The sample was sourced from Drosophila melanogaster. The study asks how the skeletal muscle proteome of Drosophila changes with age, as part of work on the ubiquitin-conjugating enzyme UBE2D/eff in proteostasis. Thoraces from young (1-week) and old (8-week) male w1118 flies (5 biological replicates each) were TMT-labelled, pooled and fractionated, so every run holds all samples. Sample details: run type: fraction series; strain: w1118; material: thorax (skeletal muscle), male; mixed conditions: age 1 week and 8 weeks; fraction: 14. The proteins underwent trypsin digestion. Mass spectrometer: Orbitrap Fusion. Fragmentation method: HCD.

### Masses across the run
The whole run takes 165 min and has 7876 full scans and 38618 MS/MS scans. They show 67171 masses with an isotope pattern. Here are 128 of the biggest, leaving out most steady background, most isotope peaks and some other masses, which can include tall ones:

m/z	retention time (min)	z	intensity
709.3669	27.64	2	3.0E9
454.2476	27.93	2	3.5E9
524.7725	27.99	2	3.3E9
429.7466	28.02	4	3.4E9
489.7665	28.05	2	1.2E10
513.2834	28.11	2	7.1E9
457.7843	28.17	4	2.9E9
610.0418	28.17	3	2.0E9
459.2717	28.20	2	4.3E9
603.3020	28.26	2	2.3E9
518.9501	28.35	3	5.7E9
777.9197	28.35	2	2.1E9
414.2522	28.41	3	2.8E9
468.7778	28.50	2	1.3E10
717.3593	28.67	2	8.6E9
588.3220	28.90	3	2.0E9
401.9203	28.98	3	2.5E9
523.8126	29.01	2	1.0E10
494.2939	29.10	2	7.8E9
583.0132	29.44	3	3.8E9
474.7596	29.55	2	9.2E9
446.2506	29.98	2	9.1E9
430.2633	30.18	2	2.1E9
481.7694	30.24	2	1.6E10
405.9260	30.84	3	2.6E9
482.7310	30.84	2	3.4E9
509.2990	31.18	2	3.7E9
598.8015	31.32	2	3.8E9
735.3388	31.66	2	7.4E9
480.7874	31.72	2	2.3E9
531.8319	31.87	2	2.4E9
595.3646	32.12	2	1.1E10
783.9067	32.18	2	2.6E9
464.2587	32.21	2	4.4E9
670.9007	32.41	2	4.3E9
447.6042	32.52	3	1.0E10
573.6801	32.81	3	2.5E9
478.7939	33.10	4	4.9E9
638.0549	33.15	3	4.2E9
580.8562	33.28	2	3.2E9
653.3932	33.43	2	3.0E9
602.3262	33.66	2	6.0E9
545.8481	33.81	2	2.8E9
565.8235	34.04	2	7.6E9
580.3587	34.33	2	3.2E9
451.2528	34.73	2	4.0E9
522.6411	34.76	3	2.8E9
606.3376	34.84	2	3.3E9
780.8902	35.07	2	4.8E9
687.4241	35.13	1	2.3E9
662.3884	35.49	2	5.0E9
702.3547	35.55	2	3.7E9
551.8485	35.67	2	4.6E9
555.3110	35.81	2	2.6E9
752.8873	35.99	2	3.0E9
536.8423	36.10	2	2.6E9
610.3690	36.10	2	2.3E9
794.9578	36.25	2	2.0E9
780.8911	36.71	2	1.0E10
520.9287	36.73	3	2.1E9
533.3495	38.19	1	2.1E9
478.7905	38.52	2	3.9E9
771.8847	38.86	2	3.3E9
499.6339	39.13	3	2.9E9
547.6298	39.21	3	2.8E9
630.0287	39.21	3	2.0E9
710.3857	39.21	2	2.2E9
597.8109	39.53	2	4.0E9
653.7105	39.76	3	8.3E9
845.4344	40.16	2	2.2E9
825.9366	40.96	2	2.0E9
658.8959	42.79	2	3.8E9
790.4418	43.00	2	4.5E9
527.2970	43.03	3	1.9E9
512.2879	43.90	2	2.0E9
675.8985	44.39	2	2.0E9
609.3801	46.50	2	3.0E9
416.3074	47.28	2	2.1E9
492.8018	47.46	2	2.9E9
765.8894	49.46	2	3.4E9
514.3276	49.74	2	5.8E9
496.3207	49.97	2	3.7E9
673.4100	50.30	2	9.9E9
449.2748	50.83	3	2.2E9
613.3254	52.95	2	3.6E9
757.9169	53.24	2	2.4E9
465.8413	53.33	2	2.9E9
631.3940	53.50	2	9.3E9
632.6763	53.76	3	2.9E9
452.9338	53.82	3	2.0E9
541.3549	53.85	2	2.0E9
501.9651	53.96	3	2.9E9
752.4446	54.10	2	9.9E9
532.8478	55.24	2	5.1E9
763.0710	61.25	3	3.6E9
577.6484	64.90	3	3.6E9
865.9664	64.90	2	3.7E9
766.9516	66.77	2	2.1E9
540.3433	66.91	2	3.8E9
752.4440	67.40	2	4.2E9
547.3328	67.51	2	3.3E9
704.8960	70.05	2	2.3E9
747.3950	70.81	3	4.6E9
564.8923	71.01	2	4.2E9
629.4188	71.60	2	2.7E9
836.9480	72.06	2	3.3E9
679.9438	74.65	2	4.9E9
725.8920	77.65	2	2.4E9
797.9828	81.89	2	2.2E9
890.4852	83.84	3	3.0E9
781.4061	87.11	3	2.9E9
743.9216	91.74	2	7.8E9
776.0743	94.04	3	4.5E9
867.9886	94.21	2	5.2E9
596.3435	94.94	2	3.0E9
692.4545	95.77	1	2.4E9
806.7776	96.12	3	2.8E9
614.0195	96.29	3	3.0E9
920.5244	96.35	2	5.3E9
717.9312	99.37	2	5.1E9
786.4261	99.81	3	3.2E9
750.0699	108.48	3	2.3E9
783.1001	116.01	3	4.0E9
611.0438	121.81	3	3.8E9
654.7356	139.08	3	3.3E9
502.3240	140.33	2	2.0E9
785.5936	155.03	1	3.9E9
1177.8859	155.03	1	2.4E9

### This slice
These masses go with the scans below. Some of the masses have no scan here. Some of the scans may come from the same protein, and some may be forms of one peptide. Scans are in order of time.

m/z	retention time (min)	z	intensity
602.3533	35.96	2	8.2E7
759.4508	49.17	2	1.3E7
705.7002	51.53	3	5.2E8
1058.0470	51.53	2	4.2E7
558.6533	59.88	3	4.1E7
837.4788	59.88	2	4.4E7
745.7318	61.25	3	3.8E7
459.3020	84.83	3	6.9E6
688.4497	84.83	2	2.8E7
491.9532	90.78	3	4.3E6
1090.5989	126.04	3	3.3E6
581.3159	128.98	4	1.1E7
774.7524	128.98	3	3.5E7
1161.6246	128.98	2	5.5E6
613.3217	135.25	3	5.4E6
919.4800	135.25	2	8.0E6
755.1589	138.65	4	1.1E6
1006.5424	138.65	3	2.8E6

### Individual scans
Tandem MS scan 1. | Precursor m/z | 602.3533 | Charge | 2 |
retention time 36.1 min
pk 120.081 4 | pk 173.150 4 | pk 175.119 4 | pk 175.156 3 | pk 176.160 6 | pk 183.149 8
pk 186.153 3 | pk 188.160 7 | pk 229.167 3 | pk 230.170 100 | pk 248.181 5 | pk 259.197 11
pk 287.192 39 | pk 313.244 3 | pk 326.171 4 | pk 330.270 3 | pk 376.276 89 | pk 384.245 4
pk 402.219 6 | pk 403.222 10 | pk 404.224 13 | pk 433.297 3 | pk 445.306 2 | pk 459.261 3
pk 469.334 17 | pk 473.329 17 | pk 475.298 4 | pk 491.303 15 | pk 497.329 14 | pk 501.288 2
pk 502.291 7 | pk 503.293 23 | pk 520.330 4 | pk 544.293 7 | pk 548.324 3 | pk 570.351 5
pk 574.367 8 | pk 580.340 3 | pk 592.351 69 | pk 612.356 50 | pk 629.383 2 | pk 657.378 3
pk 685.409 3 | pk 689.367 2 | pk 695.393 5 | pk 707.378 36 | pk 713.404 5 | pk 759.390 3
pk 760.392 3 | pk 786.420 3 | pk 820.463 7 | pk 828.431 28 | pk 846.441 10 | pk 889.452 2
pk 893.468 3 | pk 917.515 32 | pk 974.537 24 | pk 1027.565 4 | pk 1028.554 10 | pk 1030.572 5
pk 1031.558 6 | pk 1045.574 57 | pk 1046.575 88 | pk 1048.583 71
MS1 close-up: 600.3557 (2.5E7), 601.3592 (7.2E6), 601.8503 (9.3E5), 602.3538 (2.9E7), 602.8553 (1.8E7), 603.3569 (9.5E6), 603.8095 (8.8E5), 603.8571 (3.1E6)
Matched peaks: 230.170 cleaved tag, 259.197 a1, 287.192 b1, 326.171 internal PID, 376.276 y1, 384.245 b2, 402.219 y5-NH3++, 459.261 y6++, 469.334 a3, 491.303 y2, 497.329 b3, 592.351 y3, 612.356 b4, 685.409 a5, 689.367 y4-H2O, 695.393 b5-H2O, 707.378 y4, 713.404 b5, 820.463 y5, 828.431 b6, 917.515 y6
First choice: [+229.1629]-GPIDTDK[+229.1629]
ID confidence: 99%

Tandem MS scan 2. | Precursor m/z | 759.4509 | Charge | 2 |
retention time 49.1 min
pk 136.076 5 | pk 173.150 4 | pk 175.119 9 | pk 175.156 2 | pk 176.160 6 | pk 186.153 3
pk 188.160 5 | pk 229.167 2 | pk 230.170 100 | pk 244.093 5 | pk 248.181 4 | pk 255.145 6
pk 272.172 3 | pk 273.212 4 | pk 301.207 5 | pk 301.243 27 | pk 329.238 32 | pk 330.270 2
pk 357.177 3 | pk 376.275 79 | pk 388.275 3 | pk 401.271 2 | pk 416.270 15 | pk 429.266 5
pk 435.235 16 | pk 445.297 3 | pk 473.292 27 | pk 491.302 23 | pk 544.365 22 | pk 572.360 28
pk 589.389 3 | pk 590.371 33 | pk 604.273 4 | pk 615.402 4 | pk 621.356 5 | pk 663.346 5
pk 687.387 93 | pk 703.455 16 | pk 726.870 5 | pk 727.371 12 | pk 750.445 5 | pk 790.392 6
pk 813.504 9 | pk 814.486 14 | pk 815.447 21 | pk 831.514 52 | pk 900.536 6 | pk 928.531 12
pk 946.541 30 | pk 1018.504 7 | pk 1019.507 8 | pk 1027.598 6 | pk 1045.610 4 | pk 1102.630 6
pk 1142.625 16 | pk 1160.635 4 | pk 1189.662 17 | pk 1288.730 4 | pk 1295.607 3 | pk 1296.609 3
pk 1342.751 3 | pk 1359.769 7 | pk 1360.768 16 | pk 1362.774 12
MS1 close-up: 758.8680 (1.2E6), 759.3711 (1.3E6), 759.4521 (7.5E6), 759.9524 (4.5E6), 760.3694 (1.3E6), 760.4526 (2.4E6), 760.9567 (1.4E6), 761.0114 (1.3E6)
Matched peaks: 230.170 cleaved tag, 244.093 internal DQ, 301.243 a1, 329.238 b1, 357.177 internal DQI, 376.275 y1, 388.275 a2, 416.270 b2, 445.297 a3, 473.292 b3, 491.302 y2, 544.365 a4, 572.360 b4, 590.371 y3, 687.387 b5, 703.455 y4, 750.445 p-H2O++, 813.504 y5-H2O, 814.486 y5-NH3, 815.447 b6, 831.514 y5, 900.536 a7, 928.531 b7, 946.541 y6, 1027.598 b8, 1045.610 y7, 1102.630 y8, 1142.625 b9, 1189.662 y9
First choice: [+229.1629]-VSGVDQIVDK[+229.1629]
ID confidence: 99%

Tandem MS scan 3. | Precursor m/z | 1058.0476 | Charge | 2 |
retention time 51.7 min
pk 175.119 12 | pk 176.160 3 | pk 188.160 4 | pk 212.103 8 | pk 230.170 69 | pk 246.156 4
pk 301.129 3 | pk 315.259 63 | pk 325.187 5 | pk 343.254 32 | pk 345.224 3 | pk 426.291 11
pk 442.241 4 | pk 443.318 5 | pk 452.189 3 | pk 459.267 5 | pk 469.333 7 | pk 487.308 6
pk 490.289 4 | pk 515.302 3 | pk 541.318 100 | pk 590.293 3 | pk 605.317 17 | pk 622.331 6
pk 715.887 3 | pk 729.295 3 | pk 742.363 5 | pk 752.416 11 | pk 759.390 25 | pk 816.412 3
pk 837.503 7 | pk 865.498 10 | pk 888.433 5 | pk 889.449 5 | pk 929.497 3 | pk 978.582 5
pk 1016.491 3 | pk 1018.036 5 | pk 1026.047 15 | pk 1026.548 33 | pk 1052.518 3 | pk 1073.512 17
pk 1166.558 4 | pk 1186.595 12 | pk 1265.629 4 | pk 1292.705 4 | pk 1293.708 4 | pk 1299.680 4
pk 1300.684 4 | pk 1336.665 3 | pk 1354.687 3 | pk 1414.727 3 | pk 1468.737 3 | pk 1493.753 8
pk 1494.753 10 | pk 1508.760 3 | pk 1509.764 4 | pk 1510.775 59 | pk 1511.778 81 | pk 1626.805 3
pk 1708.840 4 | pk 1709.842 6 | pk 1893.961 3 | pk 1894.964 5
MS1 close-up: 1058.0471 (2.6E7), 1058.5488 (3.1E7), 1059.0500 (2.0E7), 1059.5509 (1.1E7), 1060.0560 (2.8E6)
Matched peaks: 175.119 y1, 230.170 cleaved tag, 246.156 y2, 315.259 a1, 325.187 internal PNI, 343.254 b1, 345.224 y3, 426.291 b2-CH4SO, 442.241 y4-NH3, 452.189 internal GQEH, 459.267 y4, 490.289 b2, 541.318 b3-CH4SO, 605.317 b3, 622.331 y5, 742.363 y6-NH3, 752.416 b5-CH4SO, 759.390 y6, 816.412 b5, 865.498 b6-CH4SO, 888.433 y7, 929.497 b6, 978.582 b7-CH4SO, 1016.491 y8, 1026.047 p-CH4SO++, 1026.548 p-CH4SO++ isotope, 1073.512 y9, 1186.595 y10, 1292.705 b10-CH4SO, 1293.708 b10-CH4SO isotope, 1299.680 y11, 1300.684 y11 isotope, 1493.753 b11, 1494.753 b11 isotope, 1510.775 y13, 1511.778 y13 isotope, 1708.840 y15-CH4SO, 1709.842 y15-CH4SO isotope
First choice: [+229.1629]-IM[+15.9949]DPNIIGQEHYNVAR
ID confidence: 99%

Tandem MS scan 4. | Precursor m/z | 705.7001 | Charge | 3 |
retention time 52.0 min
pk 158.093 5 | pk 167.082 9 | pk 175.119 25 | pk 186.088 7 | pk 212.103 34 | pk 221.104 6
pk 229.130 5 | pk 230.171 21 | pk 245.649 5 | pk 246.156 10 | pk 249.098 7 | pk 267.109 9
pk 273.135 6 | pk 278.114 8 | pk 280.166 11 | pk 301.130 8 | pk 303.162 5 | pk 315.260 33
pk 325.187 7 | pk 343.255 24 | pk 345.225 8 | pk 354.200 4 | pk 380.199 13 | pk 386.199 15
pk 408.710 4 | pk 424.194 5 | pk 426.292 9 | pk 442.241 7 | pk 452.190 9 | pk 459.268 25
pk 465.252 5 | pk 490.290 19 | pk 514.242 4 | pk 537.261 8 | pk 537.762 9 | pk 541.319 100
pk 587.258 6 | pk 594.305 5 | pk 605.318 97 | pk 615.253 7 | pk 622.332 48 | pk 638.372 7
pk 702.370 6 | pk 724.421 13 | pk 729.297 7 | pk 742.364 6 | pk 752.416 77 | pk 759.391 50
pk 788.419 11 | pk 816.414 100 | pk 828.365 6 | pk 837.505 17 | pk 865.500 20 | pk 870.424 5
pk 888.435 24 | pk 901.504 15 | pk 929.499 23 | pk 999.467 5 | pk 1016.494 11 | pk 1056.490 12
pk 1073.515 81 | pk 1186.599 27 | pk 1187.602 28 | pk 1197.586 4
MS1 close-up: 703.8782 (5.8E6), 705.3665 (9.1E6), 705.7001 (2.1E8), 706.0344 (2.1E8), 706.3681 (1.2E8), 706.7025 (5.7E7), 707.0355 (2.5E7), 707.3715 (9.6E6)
The same neutral mass as scan 3, at another charge and at about the same time. The peaks in common include that scan's y3, y4, y5, y6, y7, y8, y9 and y10.
Matched peaks: 158.093 y1-NH3, 175.119 y1, 186.088 internal GQ, 212.103 internal PN, 229.130 y2-NH3, 230.171 cleaved tag, 246.156 y2, 249.098 internal EH-H2O, 267.109 internal EH, 273.135 internal HY-CO, 278.114 internal YN, 301.130 internal HY, 315.260 a1, 325.187 internal PNI, 343.255 b1, 345.225 y3, 380.199 y6++, 426.292 b2-CH4SO, 442.241 y4-NH3, 452.190 internal GQEH, 459.268 y4, 490.290 b2, 514.242 internal HYNV, 537.261 y9++, 537.762 y9++ isotope, 541.319 b3-CH4SO, 605.318 b3, 622.332 y5, 638.372 b4-CH4SO, 702.370 b4, 742.364 y6-NH3, 752.416 b5-CH4SO, 759.391 y6, 788.419 a5, 816.414 b5, 865.500 b6-CH4SO, 870.424 y7-H2O, 888.435 y7, 901.504 a6, 929.499 b6, 999.467 y8-NH3, 1016.494 y8, 1056.490 y9-NH3, 1073.515 y9, 1186.599 y10, 1187.602 y10 isotope
First choice: [+229.1629]-IM[+15.9949]DPNIIGQEHYNVAR
ID confidence: 99%

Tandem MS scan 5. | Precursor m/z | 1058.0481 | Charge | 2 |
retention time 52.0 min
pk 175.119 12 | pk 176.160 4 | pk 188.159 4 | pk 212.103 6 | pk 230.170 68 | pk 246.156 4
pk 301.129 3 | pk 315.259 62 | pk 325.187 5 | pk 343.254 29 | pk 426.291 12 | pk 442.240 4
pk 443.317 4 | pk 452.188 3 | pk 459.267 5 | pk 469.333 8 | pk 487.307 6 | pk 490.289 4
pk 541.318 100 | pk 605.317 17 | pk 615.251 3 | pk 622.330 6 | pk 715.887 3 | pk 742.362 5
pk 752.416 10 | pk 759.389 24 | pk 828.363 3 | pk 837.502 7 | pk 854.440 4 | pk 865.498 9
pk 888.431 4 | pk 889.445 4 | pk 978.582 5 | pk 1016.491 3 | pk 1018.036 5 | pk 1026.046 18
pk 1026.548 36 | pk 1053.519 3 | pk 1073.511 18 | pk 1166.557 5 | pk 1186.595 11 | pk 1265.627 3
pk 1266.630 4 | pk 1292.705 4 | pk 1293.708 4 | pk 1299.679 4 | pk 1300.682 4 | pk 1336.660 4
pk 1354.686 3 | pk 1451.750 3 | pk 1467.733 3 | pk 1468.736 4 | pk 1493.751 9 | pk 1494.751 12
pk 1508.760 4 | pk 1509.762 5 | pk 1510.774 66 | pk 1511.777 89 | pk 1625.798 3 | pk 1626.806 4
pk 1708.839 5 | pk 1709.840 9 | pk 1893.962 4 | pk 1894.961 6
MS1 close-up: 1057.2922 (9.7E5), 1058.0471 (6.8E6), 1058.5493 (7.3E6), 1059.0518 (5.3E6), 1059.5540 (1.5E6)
The same precursor as scan 3 and at about the same time. The peaks in common include scan 3's y5, y6, y7, y8, y9, y10, y11 and y13.
Matched peaks: 175.119 y1, 230.170 cleaved tag, 246.156 y2, 315.259 a1, 325.187 internal PNI, 343.254 b1, 426.291 b2-CH4SO, 442.240 y4-NH3, 452.188 internal GQEH, 459.267 y4, 490.289 b2, 541.318 b3-CH4SO, 605.317 b3, 622.330 y5, 742.362 y6-NH3, 752.416 b5-CH4SO, 759.389 y6, 865.498 b6-CH4SO, 888.431 y7, 978.582 b7-CH4SO, 1016.491 y8, 1026.046 p-CH4SO++, 1026.548 p-CH4SO++ isotope, 1073.511 y9, 1186.595 y10, 1292.705 b10-CH4SO, 1293.708 b10-CH4SO isotope, 1299.679 y11, 1300.682 y11 isotope, 1493.751 b11, 1494.751 b11 isotope, 1510.774 y13, 1511.777 y13 isotope, 1625.798 y14, 1626.806 y14 isotope, 1708.839 y15-CH4SO, 1709.840 y15-CH4SO isotope
First choice: [+229.1629]-IM[+15.9949]DPNIIGQEHYNVAR
ID confidence: 99%

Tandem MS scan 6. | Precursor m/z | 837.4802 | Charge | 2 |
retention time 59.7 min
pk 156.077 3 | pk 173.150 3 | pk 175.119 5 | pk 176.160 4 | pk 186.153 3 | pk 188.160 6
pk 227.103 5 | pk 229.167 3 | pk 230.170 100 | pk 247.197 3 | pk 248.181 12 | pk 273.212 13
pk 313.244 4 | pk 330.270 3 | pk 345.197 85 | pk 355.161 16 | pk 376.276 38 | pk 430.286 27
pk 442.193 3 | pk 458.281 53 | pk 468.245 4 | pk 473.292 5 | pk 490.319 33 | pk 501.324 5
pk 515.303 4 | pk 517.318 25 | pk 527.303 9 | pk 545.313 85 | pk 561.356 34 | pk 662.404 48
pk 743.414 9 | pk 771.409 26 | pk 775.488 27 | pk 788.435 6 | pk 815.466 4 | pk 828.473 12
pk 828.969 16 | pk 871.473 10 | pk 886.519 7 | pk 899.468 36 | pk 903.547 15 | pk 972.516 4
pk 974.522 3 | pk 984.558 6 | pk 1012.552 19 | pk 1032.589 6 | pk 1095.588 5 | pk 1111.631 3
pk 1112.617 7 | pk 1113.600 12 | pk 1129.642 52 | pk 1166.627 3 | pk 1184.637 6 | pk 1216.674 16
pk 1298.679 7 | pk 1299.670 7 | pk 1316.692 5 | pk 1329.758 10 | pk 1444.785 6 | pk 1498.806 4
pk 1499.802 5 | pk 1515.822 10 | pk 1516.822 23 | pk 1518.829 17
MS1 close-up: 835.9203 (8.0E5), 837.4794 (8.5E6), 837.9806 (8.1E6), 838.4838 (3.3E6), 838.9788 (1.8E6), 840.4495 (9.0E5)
Matched peaks: 227.103 internal PE, 230.170 cleaved tag, 345.197 b1, 355.161 internal PEQ, 376.276 y1, 430.286 a2, 442.193 internal SPEQ, 458.281 b2, 468.245 internal PEQL, 473.292 y2-NH3, 490.319 y2, 517.318 a3, 527.303 b3-H2O, 545.313 b3, 561.356 y3, 662.404 y4, 743.414 a5, 771.409 b5, 775.488 y5, 828.473 p-H2O++, 828.969 p-NH3++, 871.473 a6, 886.519 y6-NH3, 899.468 b6, 903.547 y6, 984.558 a7, 1012.552 b7, 1032.589 y7, 1095.588 b8-H2O, 1111.631 y8-H2O, 1112.617 y8-NH3, 1113.600 b8, 1129.642 y8, 1166.627 b9-H2O, 1184.637 b9, 1216.674 y9, 1298.679 b10, 1329.758 y10
First choice: [+229.1629]-DLSPEQLTANK[+229.1629]
ID confidence: 99%

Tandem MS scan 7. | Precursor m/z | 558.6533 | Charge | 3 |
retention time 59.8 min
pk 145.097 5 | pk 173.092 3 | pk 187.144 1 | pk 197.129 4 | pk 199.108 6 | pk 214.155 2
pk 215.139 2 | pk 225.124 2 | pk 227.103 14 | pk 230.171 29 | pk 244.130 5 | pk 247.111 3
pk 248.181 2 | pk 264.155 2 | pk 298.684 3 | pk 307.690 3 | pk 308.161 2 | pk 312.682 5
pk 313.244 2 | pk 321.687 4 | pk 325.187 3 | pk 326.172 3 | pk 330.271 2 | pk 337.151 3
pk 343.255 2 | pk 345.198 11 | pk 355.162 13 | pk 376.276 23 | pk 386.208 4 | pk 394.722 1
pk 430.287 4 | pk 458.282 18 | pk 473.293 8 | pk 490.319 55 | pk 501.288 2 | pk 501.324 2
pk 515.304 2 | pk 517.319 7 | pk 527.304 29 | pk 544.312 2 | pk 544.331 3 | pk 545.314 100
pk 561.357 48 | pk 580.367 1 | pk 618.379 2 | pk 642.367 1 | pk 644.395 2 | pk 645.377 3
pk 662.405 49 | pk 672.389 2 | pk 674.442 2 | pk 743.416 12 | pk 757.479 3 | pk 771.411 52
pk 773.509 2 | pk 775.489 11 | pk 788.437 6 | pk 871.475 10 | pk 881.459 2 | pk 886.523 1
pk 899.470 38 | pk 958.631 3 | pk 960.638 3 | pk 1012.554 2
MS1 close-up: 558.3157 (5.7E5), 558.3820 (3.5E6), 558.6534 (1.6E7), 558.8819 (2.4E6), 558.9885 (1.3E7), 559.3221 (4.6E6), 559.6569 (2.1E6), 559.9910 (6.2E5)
Same neutral mass as scan 6, at another charge and at about the same time. Recurring here: scan 6's b5, b6, b7, y1, y2, y3, y4 and y5.
Matched peaks: 145.097 internal TA-CO, 173.092 internal TA, 187.144 internal LT-CO, 197.129 internal LT-H2O, 199.108 internal PE-CO, 215.139 internal LT, 227.103 internal PE, 230.171 cleaved tag, 337.151 internal PEQ-H2O, 345.198 b1, 355.162 internal PEQ, 376.276 y1, 430.287 a2, 458.282 b2, 473.293 y2-NH3, 490.319 y2, 517.319 a3, 527.304 b3-H2O, 544.331 y3-NH3, 545.314 b3, 561.357 y3, 642.367 b4, 644.395 y4-H2O, 645.377 y4-NH3, 662.405 y4, 743.416 a5, 757.479 y5-H2O, 771.411 b5, 775.489 y5, 871.475 a6, 881.459 b6-H2O, 886.523 y6-NH3, 899.470 b6, 1012.554 b7
First choice: [+229.1629]-DLSPEQLTANK[+229.1629]
ID confidence: 99%

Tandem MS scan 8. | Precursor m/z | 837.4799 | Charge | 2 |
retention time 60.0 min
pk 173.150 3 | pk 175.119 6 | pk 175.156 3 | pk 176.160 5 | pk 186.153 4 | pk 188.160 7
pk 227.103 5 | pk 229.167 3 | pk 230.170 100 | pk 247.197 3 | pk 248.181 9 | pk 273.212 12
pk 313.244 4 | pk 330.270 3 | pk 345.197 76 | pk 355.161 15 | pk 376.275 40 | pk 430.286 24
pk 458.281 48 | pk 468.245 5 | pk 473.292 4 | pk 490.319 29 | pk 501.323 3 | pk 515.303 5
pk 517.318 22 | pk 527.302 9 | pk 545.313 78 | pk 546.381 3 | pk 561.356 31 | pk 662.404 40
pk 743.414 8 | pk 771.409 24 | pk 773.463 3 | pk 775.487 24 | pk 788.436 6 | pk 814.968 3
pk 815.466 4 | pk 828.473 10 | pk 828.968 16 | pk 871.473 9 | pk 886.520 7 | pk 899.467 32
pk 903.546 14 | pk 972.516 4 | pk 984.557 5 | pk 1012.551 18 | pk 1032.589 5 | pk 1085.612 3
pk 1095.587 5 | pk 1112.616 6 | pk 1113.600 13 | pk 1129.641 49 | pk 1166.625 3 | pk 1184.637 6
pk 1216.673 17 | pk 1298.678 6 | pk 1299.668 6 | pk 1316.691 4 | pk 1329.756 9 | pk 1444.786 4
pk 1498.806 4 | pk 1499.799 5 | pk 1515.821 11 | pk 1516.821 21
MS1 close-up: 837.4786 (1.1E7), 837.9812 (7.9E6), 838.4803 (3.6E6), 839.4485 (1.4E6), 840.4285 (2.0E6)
Same precursor as scan 6 and at about the same time. Recurring here: scan 6's y3, y4, y5, y6, y7, y8, y9 and y10.
Matched peaks: 227.103 internal PE, 230.170 cleaved tag, 345.197 b1, 355.161 internal PEQ, 376.275 y1, 430.286 a2, 458.281 b2, 468.245 internal PEQL, 473.292 y2-NH3, 490.319 y2, 517.318 a3, 527.302 b3-H2O, 545.313 b3, 561.356 y3, 662.404 y4, 743.414 a5, 771.409 b5, 775.487 y5, 828.473 p-H2O++, 828.968 p-NH3++, 871.473 a6, 886.520 y6-NH3, 899.467 b6, 903.546 y6, 984.557 a7, 1012.551 b7, 1032.589 y7, 1095.587 b8-H2O, 1112.616 y8-NH3, 1113.600 b8, 1129.641 y8, 1166.625 b9-H2O, 1184.637 b9, 1216.673 y9, 1298.678 b10, 1329.756 y10
First choice: [+229.1629]-DLSPEQLTANK[+229.1629]
ID confidence: 99%

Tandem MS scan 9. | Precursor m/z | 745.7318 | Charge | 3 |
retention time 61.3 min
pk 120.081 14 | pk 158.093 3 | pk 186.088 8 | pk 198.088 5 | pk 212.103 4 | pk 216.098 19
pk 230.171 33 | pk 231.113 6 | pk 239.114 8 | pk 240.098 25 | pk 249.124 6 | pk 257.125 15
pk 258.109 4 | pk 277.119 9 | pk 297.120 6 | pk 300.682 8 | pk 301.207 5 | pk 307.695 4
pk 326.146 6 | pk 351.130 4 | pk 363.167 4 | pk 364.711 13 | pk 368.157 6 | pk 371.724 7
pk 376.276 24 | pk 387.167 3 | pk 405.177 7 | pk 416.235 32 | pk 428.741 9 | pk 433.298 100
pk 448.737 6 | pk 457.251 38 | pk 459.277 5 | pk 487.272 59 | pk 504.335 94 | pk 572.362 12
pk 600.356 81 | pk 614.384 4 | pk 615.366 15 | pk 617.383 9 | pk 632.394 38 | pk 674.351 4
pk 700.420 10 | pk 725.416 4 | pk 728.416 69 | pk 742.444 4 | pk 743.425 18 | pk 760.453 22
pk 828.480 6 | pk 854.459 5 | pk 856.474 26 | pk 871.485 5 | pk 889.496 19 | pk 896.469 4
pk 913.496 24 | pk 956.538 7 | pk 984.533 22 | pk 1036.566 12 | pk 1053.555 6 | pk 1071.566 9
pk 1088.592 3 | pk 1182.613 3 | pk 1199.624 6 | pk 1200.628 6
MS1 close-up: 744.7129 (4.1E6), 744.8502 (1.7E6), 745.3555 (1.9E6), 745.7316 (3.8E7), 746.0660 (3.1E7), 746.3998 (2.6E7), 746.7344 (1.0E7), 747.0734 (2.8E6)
Matched peaks: 120.081 F immonium, 158.093 internal QG-CO, 186.088 internal QG, 198.088 internal SQ-H2O, 216.098 internal SQ, 230.171 cleaved tag, 240.098 internal EQ-H2O, 249.124 internal FE-CO, 257.125 internal QQ, 258.109 internal EQ, 277.119 internal FE, 301.207 b1, 363.167 internal SQF, 376.276 y1, 387.167 internal QFE-H2O, 405.177 internal QFE, 416.235 b2, 433.298 y2, 459.277 a3, 487.272 b3, 504.335 y3, 572.362 a4, 600.356 b4, 614.384 y4-H2O, 615.366 y4-NH3, 632.394 y4, 700.420 a5, 728.416 b5, 743.425 y5-NH3, 760.453 y5, 828.480 a6, 856.474 b6, 871.485 y6-H2O, 889.496 y6, 896.469 b7-NH3, 913.496 b7, 956.538 a8, 984.533 b8, 1036.566 y7, 1053.555 b9-H2O, 1071.566 b9, 1199.624 b10, 1200.628 b10 isotope
First choice: [+229.1629]-ADALQQGASQFEQQAGK[+229.1629]
ID confidence: 99%

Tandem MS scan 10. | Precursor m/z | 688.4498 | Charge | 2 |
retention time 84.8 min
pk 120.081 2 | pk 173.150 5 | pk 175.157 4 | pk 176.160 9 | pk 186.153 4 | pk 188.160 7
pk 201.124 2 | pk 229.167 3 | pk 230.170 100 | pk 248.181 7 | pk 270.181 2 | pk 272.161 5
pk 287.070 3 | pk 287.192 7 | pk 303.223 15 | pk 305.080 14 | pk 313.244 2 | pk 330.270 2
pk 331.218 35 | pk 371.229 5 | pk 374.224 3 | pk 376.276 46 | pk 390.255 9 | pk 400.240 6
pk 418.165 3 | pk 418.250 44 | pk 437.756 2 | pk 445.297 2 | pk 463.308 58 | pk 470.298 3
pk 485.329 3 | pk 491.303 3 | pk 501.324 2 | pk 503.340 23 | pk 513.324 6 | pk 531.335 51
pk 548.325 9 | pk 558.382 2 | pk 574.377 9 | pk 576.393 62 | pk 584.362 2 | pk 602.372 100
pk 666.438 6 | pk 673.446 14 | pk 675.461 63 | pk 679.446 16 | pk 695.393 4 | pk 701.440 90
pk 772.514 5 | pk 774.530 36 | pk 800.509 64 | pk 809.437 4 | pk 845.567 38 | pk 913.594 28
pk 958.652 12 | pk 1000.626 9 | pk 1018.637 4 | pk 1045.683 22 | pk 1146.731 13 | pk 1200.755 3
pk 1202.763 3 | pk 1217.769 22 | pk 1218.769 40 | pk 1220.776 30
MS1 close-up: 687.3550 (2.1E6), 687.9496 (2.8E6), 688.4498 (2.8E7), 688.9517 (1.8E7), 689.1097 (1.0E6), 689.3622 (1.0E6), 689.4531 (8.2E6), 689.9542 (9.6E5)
Matched peaks: 201.124 internal SL, 230.170 cleaved tag, 270.181 internal AVV, 272.161 internal SLA, 303.223 a1, 331.218 b1, 371.229 internal SLAV, 376.276 y1, 390.255 a2, 400.240 b2-H2O, 418.250 b2, 445.297 y2-H2O, 463.308 y2, 503.340 a3, 513.324 b3-H2O, 531.335 b3, 558.382 y3-H2O, 574.377 a4, 576.393 y3, 584.362 b4-H2O, 602.372 b4, 673.446 a5, 675.461 y4, 679.446 p-H2O++, 701.440 b5, 772.514 a6, 774.530 y5, 800.509 b6, 845.567 y6, 913.594 b7, 958.652 y7, 1000.626 b8, 1045.683 y8
First choice: [+229.1629]-TSLAVVLSK[+229.1629]
ID confidence: 99%

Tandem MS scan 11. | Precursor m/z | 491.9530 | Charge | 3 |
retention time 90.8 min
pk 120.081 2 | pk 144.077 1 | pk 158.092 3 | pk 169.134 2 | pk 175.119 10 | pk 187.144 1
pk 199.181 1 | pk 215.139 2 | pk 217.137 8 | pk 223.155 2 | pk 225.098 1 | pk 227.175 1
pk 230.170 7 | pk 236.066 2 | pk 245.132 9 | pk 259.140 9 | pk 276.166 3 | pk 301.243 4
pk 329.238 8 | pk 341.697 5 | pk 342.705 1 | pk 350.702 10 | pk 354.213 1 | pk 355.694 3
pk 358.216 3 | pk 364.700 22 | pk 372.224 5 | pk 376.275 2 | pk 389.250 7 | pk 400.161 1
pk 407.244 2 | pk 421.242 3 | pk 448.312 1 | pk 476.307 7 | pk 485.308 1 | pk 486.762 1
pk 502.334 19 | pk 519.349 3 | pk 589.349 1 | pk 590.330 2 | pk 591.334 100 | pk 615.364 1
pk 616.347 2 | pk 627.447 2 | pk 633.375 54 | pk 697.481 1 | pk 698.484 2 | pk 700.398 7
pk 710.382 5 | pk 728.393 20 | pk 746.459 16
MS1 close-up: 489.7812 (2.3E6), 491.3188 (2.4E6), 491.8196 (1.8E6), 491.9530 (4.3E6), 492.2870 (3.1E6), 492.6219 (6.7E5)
Matched peaks: 120.081 F immonium, 158.092 y1-NH3, 175.119 y1, 187.144 internal LT-CO, 199.181 internal LL-CO, 215.139 internal LT, 217.137 internal IM-CO, 227.175 internal LL, 230.170 cleaved tag, 245.132 internal IM, 259.140 y2-NH3, 276.166 y2, 301.243 a1, 329.238 b1, 355.694 b4-H2O++, 358.216 internal IML, 364.700 b4++, 372.224 y3-NH3, 389.250 y3, 400.161 internal FDH, 421.242 b5++, 448.312 a2, 476.307 b2, 485.308 y4-NH3, 486.762 b6++, 502.334 y4, 591.334 b3, 615.364 y5-H2O, 616.347 y5-NH3, 633.375 y5, 700.398 a4, 710.382 b4-H2O, 728.393 b4, 746.459 y6
First choice: [+229.1629]-VFDHIMLLTR
ID confidence: 99%

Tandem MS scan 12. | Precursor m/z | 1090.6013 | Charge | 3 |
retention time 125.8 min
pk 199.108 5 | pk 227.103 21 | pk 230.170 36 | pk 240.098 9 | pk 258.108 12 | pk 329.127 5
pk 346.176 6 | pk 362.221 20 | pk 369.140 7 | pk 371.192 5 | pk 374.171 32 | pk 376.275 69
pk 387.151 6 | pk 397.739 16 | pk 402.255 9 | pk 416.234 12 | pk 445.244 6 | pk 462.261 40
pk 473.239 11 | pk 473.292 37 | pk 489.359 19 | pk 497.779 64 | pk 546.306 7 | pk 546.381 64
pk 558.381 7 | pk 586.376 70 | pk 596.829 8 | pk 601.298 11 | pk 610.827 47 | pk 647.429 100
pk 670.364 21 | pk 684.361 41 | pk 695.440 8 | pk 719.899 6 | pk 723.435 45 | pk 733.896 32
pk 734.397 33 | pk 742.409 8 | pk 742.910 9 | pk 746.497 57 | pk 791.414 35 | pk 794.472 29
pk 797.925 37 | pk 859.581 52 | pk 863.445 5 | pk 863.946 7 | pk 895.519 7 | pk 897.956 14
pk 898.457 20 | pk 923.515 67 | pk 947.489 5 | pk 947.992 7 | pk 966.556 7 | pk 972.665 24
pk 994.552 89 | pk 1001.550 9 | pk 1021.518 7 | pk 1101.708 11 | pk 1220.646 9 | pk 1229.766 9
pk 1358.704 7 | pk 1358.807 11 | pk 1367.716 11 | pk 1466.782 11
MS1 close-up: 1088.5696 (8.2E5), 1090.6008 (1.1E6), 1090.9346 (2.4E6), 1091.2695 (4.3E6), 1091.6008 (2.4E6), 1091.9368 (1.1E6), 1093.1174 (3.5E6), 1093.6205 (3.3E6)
Matched peaks: 199.108 internal PE-CO, 227.103 internal PE, 230.170 cleaved tag, 240.098 internal EQ-H2O, 258.108 internal EQ, 362.221 b5++, 369.140 internal EQE-H2O, 371.192 internal QEI, 374.171 internal PEF, 376.275 y1, 387.151 internal EQE, 397.739 b6++, 402.255 b2, 462.261 b7++, 473.239 internal PEFV, 473.292 b3, 489.359 y2, 497.779 b8++, 546.306 b9++, 546.381 y3, 558.381 a4, 586.376 b4, 601.298 internal PEFVQ, 610.827 b10++, 647.429 y4, 684.361 b11++, 695.440 a5, 723.435 b5, 733.896 b12++, 734.397 b12++ isotope, 746.497 y5, 794.472 b6, 797.925 b13++, 859.581 y6, 863.445 b14++, 863.946 b14++ isotope, 895.519 a7, 897.956 b15-H2O++, 898.457 b15-H2O++ isotope, 923.515 b7, 947.489 b16-H2O++, 947.992 b16-H2O++ isotope, 966.556 a8, 972.665 y7, 994.552 b8, 1101.708 y8, 1220.646 b10, 1229.766 y9, 1358.807 y10, 1367.716 b11, 1466.782 b12
First choice: [+229.1629]-TAAIHAEAPEFVQMSVEQEILVTGIK[+229.1629]
ID confidence: 99%

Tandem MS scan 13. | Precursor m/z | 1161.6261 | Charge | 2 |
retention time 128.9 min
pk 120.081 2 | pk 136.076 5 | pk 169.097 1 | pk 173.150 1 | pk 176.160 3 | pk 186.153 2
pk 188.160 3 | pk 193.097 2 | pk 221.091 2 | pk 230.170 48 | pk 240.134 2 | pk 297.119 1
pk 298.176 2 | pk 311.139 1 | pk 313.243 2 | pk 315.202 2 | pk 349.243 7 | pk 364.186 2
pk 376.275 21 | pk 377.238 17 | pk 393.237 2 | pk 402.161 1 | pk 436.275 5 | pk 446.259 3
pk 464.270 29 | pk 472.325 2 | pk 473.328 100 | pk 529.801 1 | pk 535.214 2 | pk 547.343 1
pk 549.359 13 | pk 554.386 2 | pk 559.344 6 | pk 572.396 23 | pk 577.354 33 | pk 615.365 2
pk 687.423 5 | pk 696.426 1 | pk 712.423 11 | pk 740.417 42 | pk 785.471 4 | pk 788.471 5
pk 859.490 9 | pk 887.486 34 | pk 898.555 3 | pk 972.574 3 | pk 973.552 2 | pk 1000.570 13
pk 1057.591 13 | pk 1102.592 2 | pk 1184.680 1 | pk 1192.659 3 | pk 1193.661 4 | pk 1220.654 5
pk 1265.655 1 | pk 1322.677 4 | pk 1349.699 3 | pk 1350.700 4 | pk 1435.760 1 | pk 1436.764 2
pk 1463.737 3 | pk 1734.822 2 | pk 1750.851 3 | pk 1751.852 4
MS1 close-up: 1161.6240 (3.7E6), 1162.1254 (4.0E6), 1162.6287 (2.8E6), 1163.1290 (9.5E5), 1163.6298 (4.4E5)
Matched peaks: 120.081 F immonium, 136.076 Y immonium, 193.097 internal GY-CO, 221.091 internal GY, 230.170 cleaved tag, 311.139 internal YF, 349.243 a1, 364.186 internal SLY, 376.275 y1, 377.238 b1, 402.161 internal NATD, 436.275 a2, 446.259 b2-H2O, 464.270 b2, 473.328 y2, 549.359 a3, 554.386 y3-H2O, 559.344 b3-H2O, 572.396 y3, 577.354 b3, 687.423 y4, 712.423 a4, 740.417 b4, 788.471 y5, 859.490 a5, 887.486 b5, 972.574 a6, 973.552 y7, 1000.570 b6, 1057.591 b7, 1102.592 y8, 1192.659 a8, 1220.654 b8, 1265.655 y9, 1322.677 y10, 1349.699 b9, 1350.700 b9 isotope, 1435.760 y11, 1436.764 y11 isotope, 1463.737 b10, 1750.851 b13, 1751.852 b13 isotope
First choice: [+229.1629]-FSLYFLGYENATDVPK[+229.1629]
ID confidence: 99%

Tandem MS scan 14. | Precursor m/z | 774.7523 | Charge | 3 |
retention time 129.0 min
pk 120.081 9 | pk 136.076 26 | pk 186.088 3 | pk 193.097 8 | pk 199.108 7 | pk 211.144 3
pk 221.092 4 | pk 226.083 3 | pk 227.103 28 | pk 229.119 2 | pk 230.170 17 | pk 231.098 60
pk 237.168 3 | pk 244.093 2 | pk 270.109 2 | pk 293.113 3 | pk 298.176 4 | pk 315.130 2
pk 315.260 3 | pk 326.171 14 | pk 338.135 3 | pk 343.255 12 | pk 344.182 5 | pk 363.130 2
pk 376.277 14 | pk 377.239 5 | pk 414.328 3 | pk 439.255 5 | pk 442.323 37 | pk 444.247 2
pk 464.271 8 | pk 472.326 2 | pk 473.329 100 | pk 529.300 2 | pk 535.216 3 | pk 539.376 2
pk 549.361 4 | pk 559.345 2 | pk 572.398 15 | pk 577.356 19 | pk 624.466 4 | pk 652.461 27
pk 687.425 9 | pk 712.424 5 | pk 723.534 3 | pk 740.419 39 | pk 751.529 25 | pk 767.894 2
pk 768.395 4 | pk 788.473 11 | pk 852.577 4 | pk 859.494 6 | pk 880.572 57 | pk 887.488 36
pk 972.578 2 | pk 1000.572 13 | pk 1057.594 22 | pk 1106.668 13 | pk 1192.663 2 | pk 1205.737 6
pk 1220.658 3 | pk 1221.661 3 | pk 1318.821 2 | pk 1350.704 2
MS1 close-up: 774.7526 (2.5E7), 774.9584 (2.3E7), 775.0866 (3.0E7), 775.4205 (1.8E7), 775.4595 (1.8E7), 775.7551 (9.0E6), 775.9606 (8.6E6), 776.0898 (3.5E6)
The same neutral mass as scan 13, at another charge and at about the same time. Shared peaks include that scan's b6, b7, b8, y1, y2, y3, y4 and y5.
Matched peaks: 120.081 F immonium, 136.076 Y immonium, 186.088 internal NA, 193.097 internal GY-CO, 221.092 internal GY, 226.083 internal EN-H2O, 230.170 cleaved tag, 237.168 y2++, 244.093 internal EN, 293.113 internal YE, 315.130 internal ENA, 376.277 y1, 377.239 b1, 464.271 b2, 473.329 y2, 549.361 a3, 559.345 b3-H2O, 572.398 y3, 577.356 b3, 687.425 y4, 712.424 a4, 740.419 b4, 788.473 y5, 859.494 a5, 887.488 b5, 972.578 a6, 1000.572 b6, 1057.594 b7, 1192.663 a8, 1220.658 b8, 1221.661 b8 isotope
First choice: [+229.1629]-FSLYFLGYENATDVPK[+229.1629]
ID confidence: 99%

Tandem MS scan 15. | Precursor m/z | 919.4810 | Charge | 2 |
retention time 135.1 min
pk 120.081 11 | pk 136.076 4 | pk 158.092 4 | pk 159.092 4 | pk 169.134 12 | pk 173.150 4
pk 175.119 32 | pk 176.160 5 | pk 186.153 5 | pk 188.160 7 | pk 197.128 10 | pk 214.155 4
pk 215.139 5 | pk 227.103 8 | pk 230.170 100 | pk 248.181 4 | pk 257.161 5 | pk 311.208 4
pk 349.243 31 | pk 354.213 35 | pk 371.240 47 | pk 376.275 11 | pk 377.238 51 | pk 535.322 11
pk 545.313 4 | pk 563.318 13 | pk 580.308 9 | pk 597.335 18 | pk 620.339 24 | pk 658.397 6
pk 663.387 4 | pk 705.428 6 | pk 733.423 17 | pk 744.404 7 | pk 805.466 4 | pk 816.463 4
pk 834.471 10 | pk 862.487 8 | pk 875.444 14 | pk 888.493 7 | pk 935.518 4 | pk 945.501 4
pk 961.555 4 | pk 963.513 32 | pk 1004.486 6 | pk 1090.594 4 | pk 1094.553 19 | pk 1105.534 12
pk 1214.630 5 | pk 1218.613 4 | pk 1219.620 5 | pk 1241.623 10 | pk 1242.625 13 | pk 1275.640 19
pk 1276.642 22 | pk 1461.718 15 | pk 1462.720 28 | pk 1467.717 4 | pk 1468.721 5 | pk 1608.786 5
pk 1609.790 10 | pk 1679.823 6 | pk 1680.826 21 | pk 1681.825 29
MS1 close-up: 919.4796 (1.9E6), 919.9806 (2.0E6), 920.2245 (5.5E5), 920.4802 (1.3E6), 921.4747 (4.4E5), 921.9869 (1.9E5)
Matched peaks: 120.081 F immonium, 158.092 y1-NH3, 159.092 W immonium, 169.134 internal PV-CO, 175.119 y1, 197.128 internal PV, 215.139 internal LT, 227.103 internal PE, 230.170 cleaved tag, 257.161 y2-NH3, 349.243 a1, 354.213 y3-NH3, 371.240 y3, 377.238 b1, 535.322 a2, 545.313 b2-H2O, 563.318 b2, 580.308 y5-NH3, 597.335 y5, 620.339 b3, 705.428 a4, 733.423 b4, 744.404 y6, 816.463 b5-H2O, 834.471 b5, 875.444 y7, 935.518 a6, 945.501 b6-H2O, 963.513 b6, 1004.486 y8, 1094.553 b7, 1105.534 y9, 1218.613 y10, 1219.620 y10 isotope, 1241.623 b8, 1242.625 b8 isotope, 1275.640 y11, 1276.642 y11 isotope, 1461.718 y12, 1467.717 b10, 1468.721 b10 isotope
First choice: [+229.1629]-FWGLTEMFPEPVR
ID confidence: 99%

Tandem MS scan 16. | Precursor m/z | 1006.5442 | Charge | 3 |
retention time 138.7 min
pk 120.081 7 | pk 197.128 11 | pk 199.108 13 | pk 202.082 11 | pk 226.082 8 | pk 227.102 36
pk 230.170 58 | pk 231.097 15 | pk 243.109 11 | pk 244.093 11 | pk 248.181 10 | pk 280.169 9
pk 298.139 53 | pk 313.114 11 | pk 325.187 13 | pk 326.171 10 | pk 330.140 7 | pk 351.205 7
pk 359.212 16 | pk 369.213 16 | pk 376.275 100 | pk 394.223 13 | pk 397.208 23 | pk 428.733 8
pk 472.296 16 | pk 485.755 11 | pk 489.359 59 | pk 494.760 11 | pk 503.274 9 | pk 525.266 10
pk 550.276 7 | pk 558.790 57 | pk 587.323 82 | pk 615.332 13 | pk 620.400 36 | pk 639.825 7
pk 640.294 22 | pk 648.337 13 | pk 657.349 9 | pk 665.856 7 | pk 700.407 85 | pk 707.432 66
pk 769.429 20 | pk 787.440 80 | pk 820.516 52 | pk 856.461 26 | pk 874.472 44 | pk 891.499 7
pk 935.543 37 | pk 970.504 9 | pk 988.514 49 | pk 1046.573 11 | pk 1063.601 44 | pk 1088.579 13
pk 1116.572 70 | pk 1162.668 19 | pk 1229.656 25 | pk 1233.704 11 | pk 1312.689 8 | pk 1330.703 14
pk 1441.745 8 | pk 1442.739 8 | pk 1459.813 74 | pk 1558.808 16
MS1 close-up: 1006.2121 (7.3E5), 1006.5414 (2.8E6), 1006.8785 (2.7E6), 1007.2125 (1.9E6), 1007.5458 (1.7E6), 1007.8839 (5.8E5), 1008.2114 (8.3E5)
Matched peaks: 197.128 internal VP, 199.108 internal PE-CO, 202.082 internal SN, 227.102 internal PE, 230.170 cleaved tag, 231.097 internal TE, 243.109 internal NQ, 244.093 internal QD, 298.139 internal PEA, 326.171 internal EVP, 330.140 internal SNQ, 359.212 b1, 376.275 y1, 397.208 internal VPEA, 472.296 b2, 489.359 y2, 525.266 internal PEAVQ, 587.323 b3, 620.400 y3, 640.294 internal PEAVQD, 700.407 b4, 707.432 y4, 769.429 b5-H2O, 787.440 b5, 820.516 y5, 856.461 b6-H2O, 874.472 b6, 935.543 y6, 970.504 b7-H2O, 988.514 b7, 1046.573 y7-NH3, 1063.601 y7, 1088.579 a8, 1116.572 b8, 1162.668 y8, 1229.656 b9, 1233.704 y9, 1312.689 b10-H2O, 1330.703 b10, 1441.745 b11-H2O, 1442.739 b11-H2O isotope, 1459.813 y11, 1558.808 b12
First choice: [+229.1629]-ELDLSSNQLTEVPEAVQDLSMLK[+229.1629]
ID confidence: 99%

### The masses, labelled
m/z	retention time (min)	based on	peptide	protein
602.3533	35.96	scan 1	[+229.1629]-GPIDTDK[+229.1629]	ATPsynbeta
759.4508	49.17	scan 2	[+229.1629]-VSGVDQIVDK[+229.1629]	Mtpbeta
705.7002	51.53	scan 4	[+229.1629]-IM[+15.9949]DPNIIGQEHYNVAR	ATPsynbeta
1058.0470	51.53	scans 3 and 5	[+229.1629]-IM[+15.9949]DPNIIGQEHYNVAR	ATPsynbeta
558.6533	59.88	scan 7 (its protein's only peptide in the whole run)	[+229.1629]-DLSPEQLTANK[+229.1629]	Ttc1 (rests on one peptide)
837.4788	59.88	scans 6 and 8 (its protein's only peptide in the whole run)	[+229.1629]-DLSPEQLTANK[+229.1629]	Ttc1 (rests on one peptide)
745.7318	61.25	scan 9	[+229.1629]-ADALQQGASQFEQQAGK[+229.1629]	nSyb
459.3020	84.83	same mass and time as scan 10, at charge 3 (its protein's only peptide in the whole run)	[+229.1629]-TSLAVVLSK[+229.1629]	stmA (rests on one peptide)
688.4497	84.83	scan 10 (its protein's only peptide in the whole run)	[+229.1629]-TSLAVVLSK[+229.1629]	stmA (rests on one peptide)
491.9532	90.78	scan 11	[+229.1629]-VFDHIMLLTR	pst-RE
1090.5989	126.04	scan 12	[+229.1629]-TAAIHAEAPEFVQMSVEQEILVTGIK[+229.1629]	ATPsynbeta
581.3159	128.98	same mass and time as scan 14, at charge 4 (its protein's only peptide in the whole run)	[+229.1629]-FSLYFLGYENATDVPK[+229.1629]	Glo1 (rests on one peptide)
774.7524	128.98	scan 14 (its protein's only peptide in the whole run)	[+229.1629]-FSLYFLGYENATDVPK[+229.1629]	Glo1 (rests on one peptide)
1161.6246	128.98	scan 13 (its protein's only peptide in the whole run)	[+229.1629]-FSLYFLGYENATDVPK[+229.1629]	Glo1 (rests on one peptide)
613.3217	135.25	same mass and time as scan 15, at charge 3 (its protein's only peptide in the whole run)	[+229.1629]-FWGLTEMFPEPVR	mge (rests on one peptide)
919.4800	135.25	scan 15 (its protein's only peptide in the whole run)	[+229.1629]-FWGLTEMFPEPVR	mge (rests on one peptide)
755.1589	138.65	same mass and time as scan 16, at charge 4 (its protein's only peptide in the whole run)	[+229.1629]-ELDLSSNQLTEVPEAVQDLSMLK[+229.1629]	18w (rests on one peptide)
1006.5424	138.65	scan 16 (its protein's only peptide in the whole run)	[+229.1629]-ELDLSSNQLTEVPEAVQDLSMLK[+229.1629]	18w (rests on one peptide)

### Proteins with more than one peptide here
- Scans 1, 3, 4, 5 and 12: 3 peptides of ATP synthase subunit beta, mitochondrial (ATPsynbeta, Q05825). These scans cover residues 133-165 and 384-399 of its 505 residues.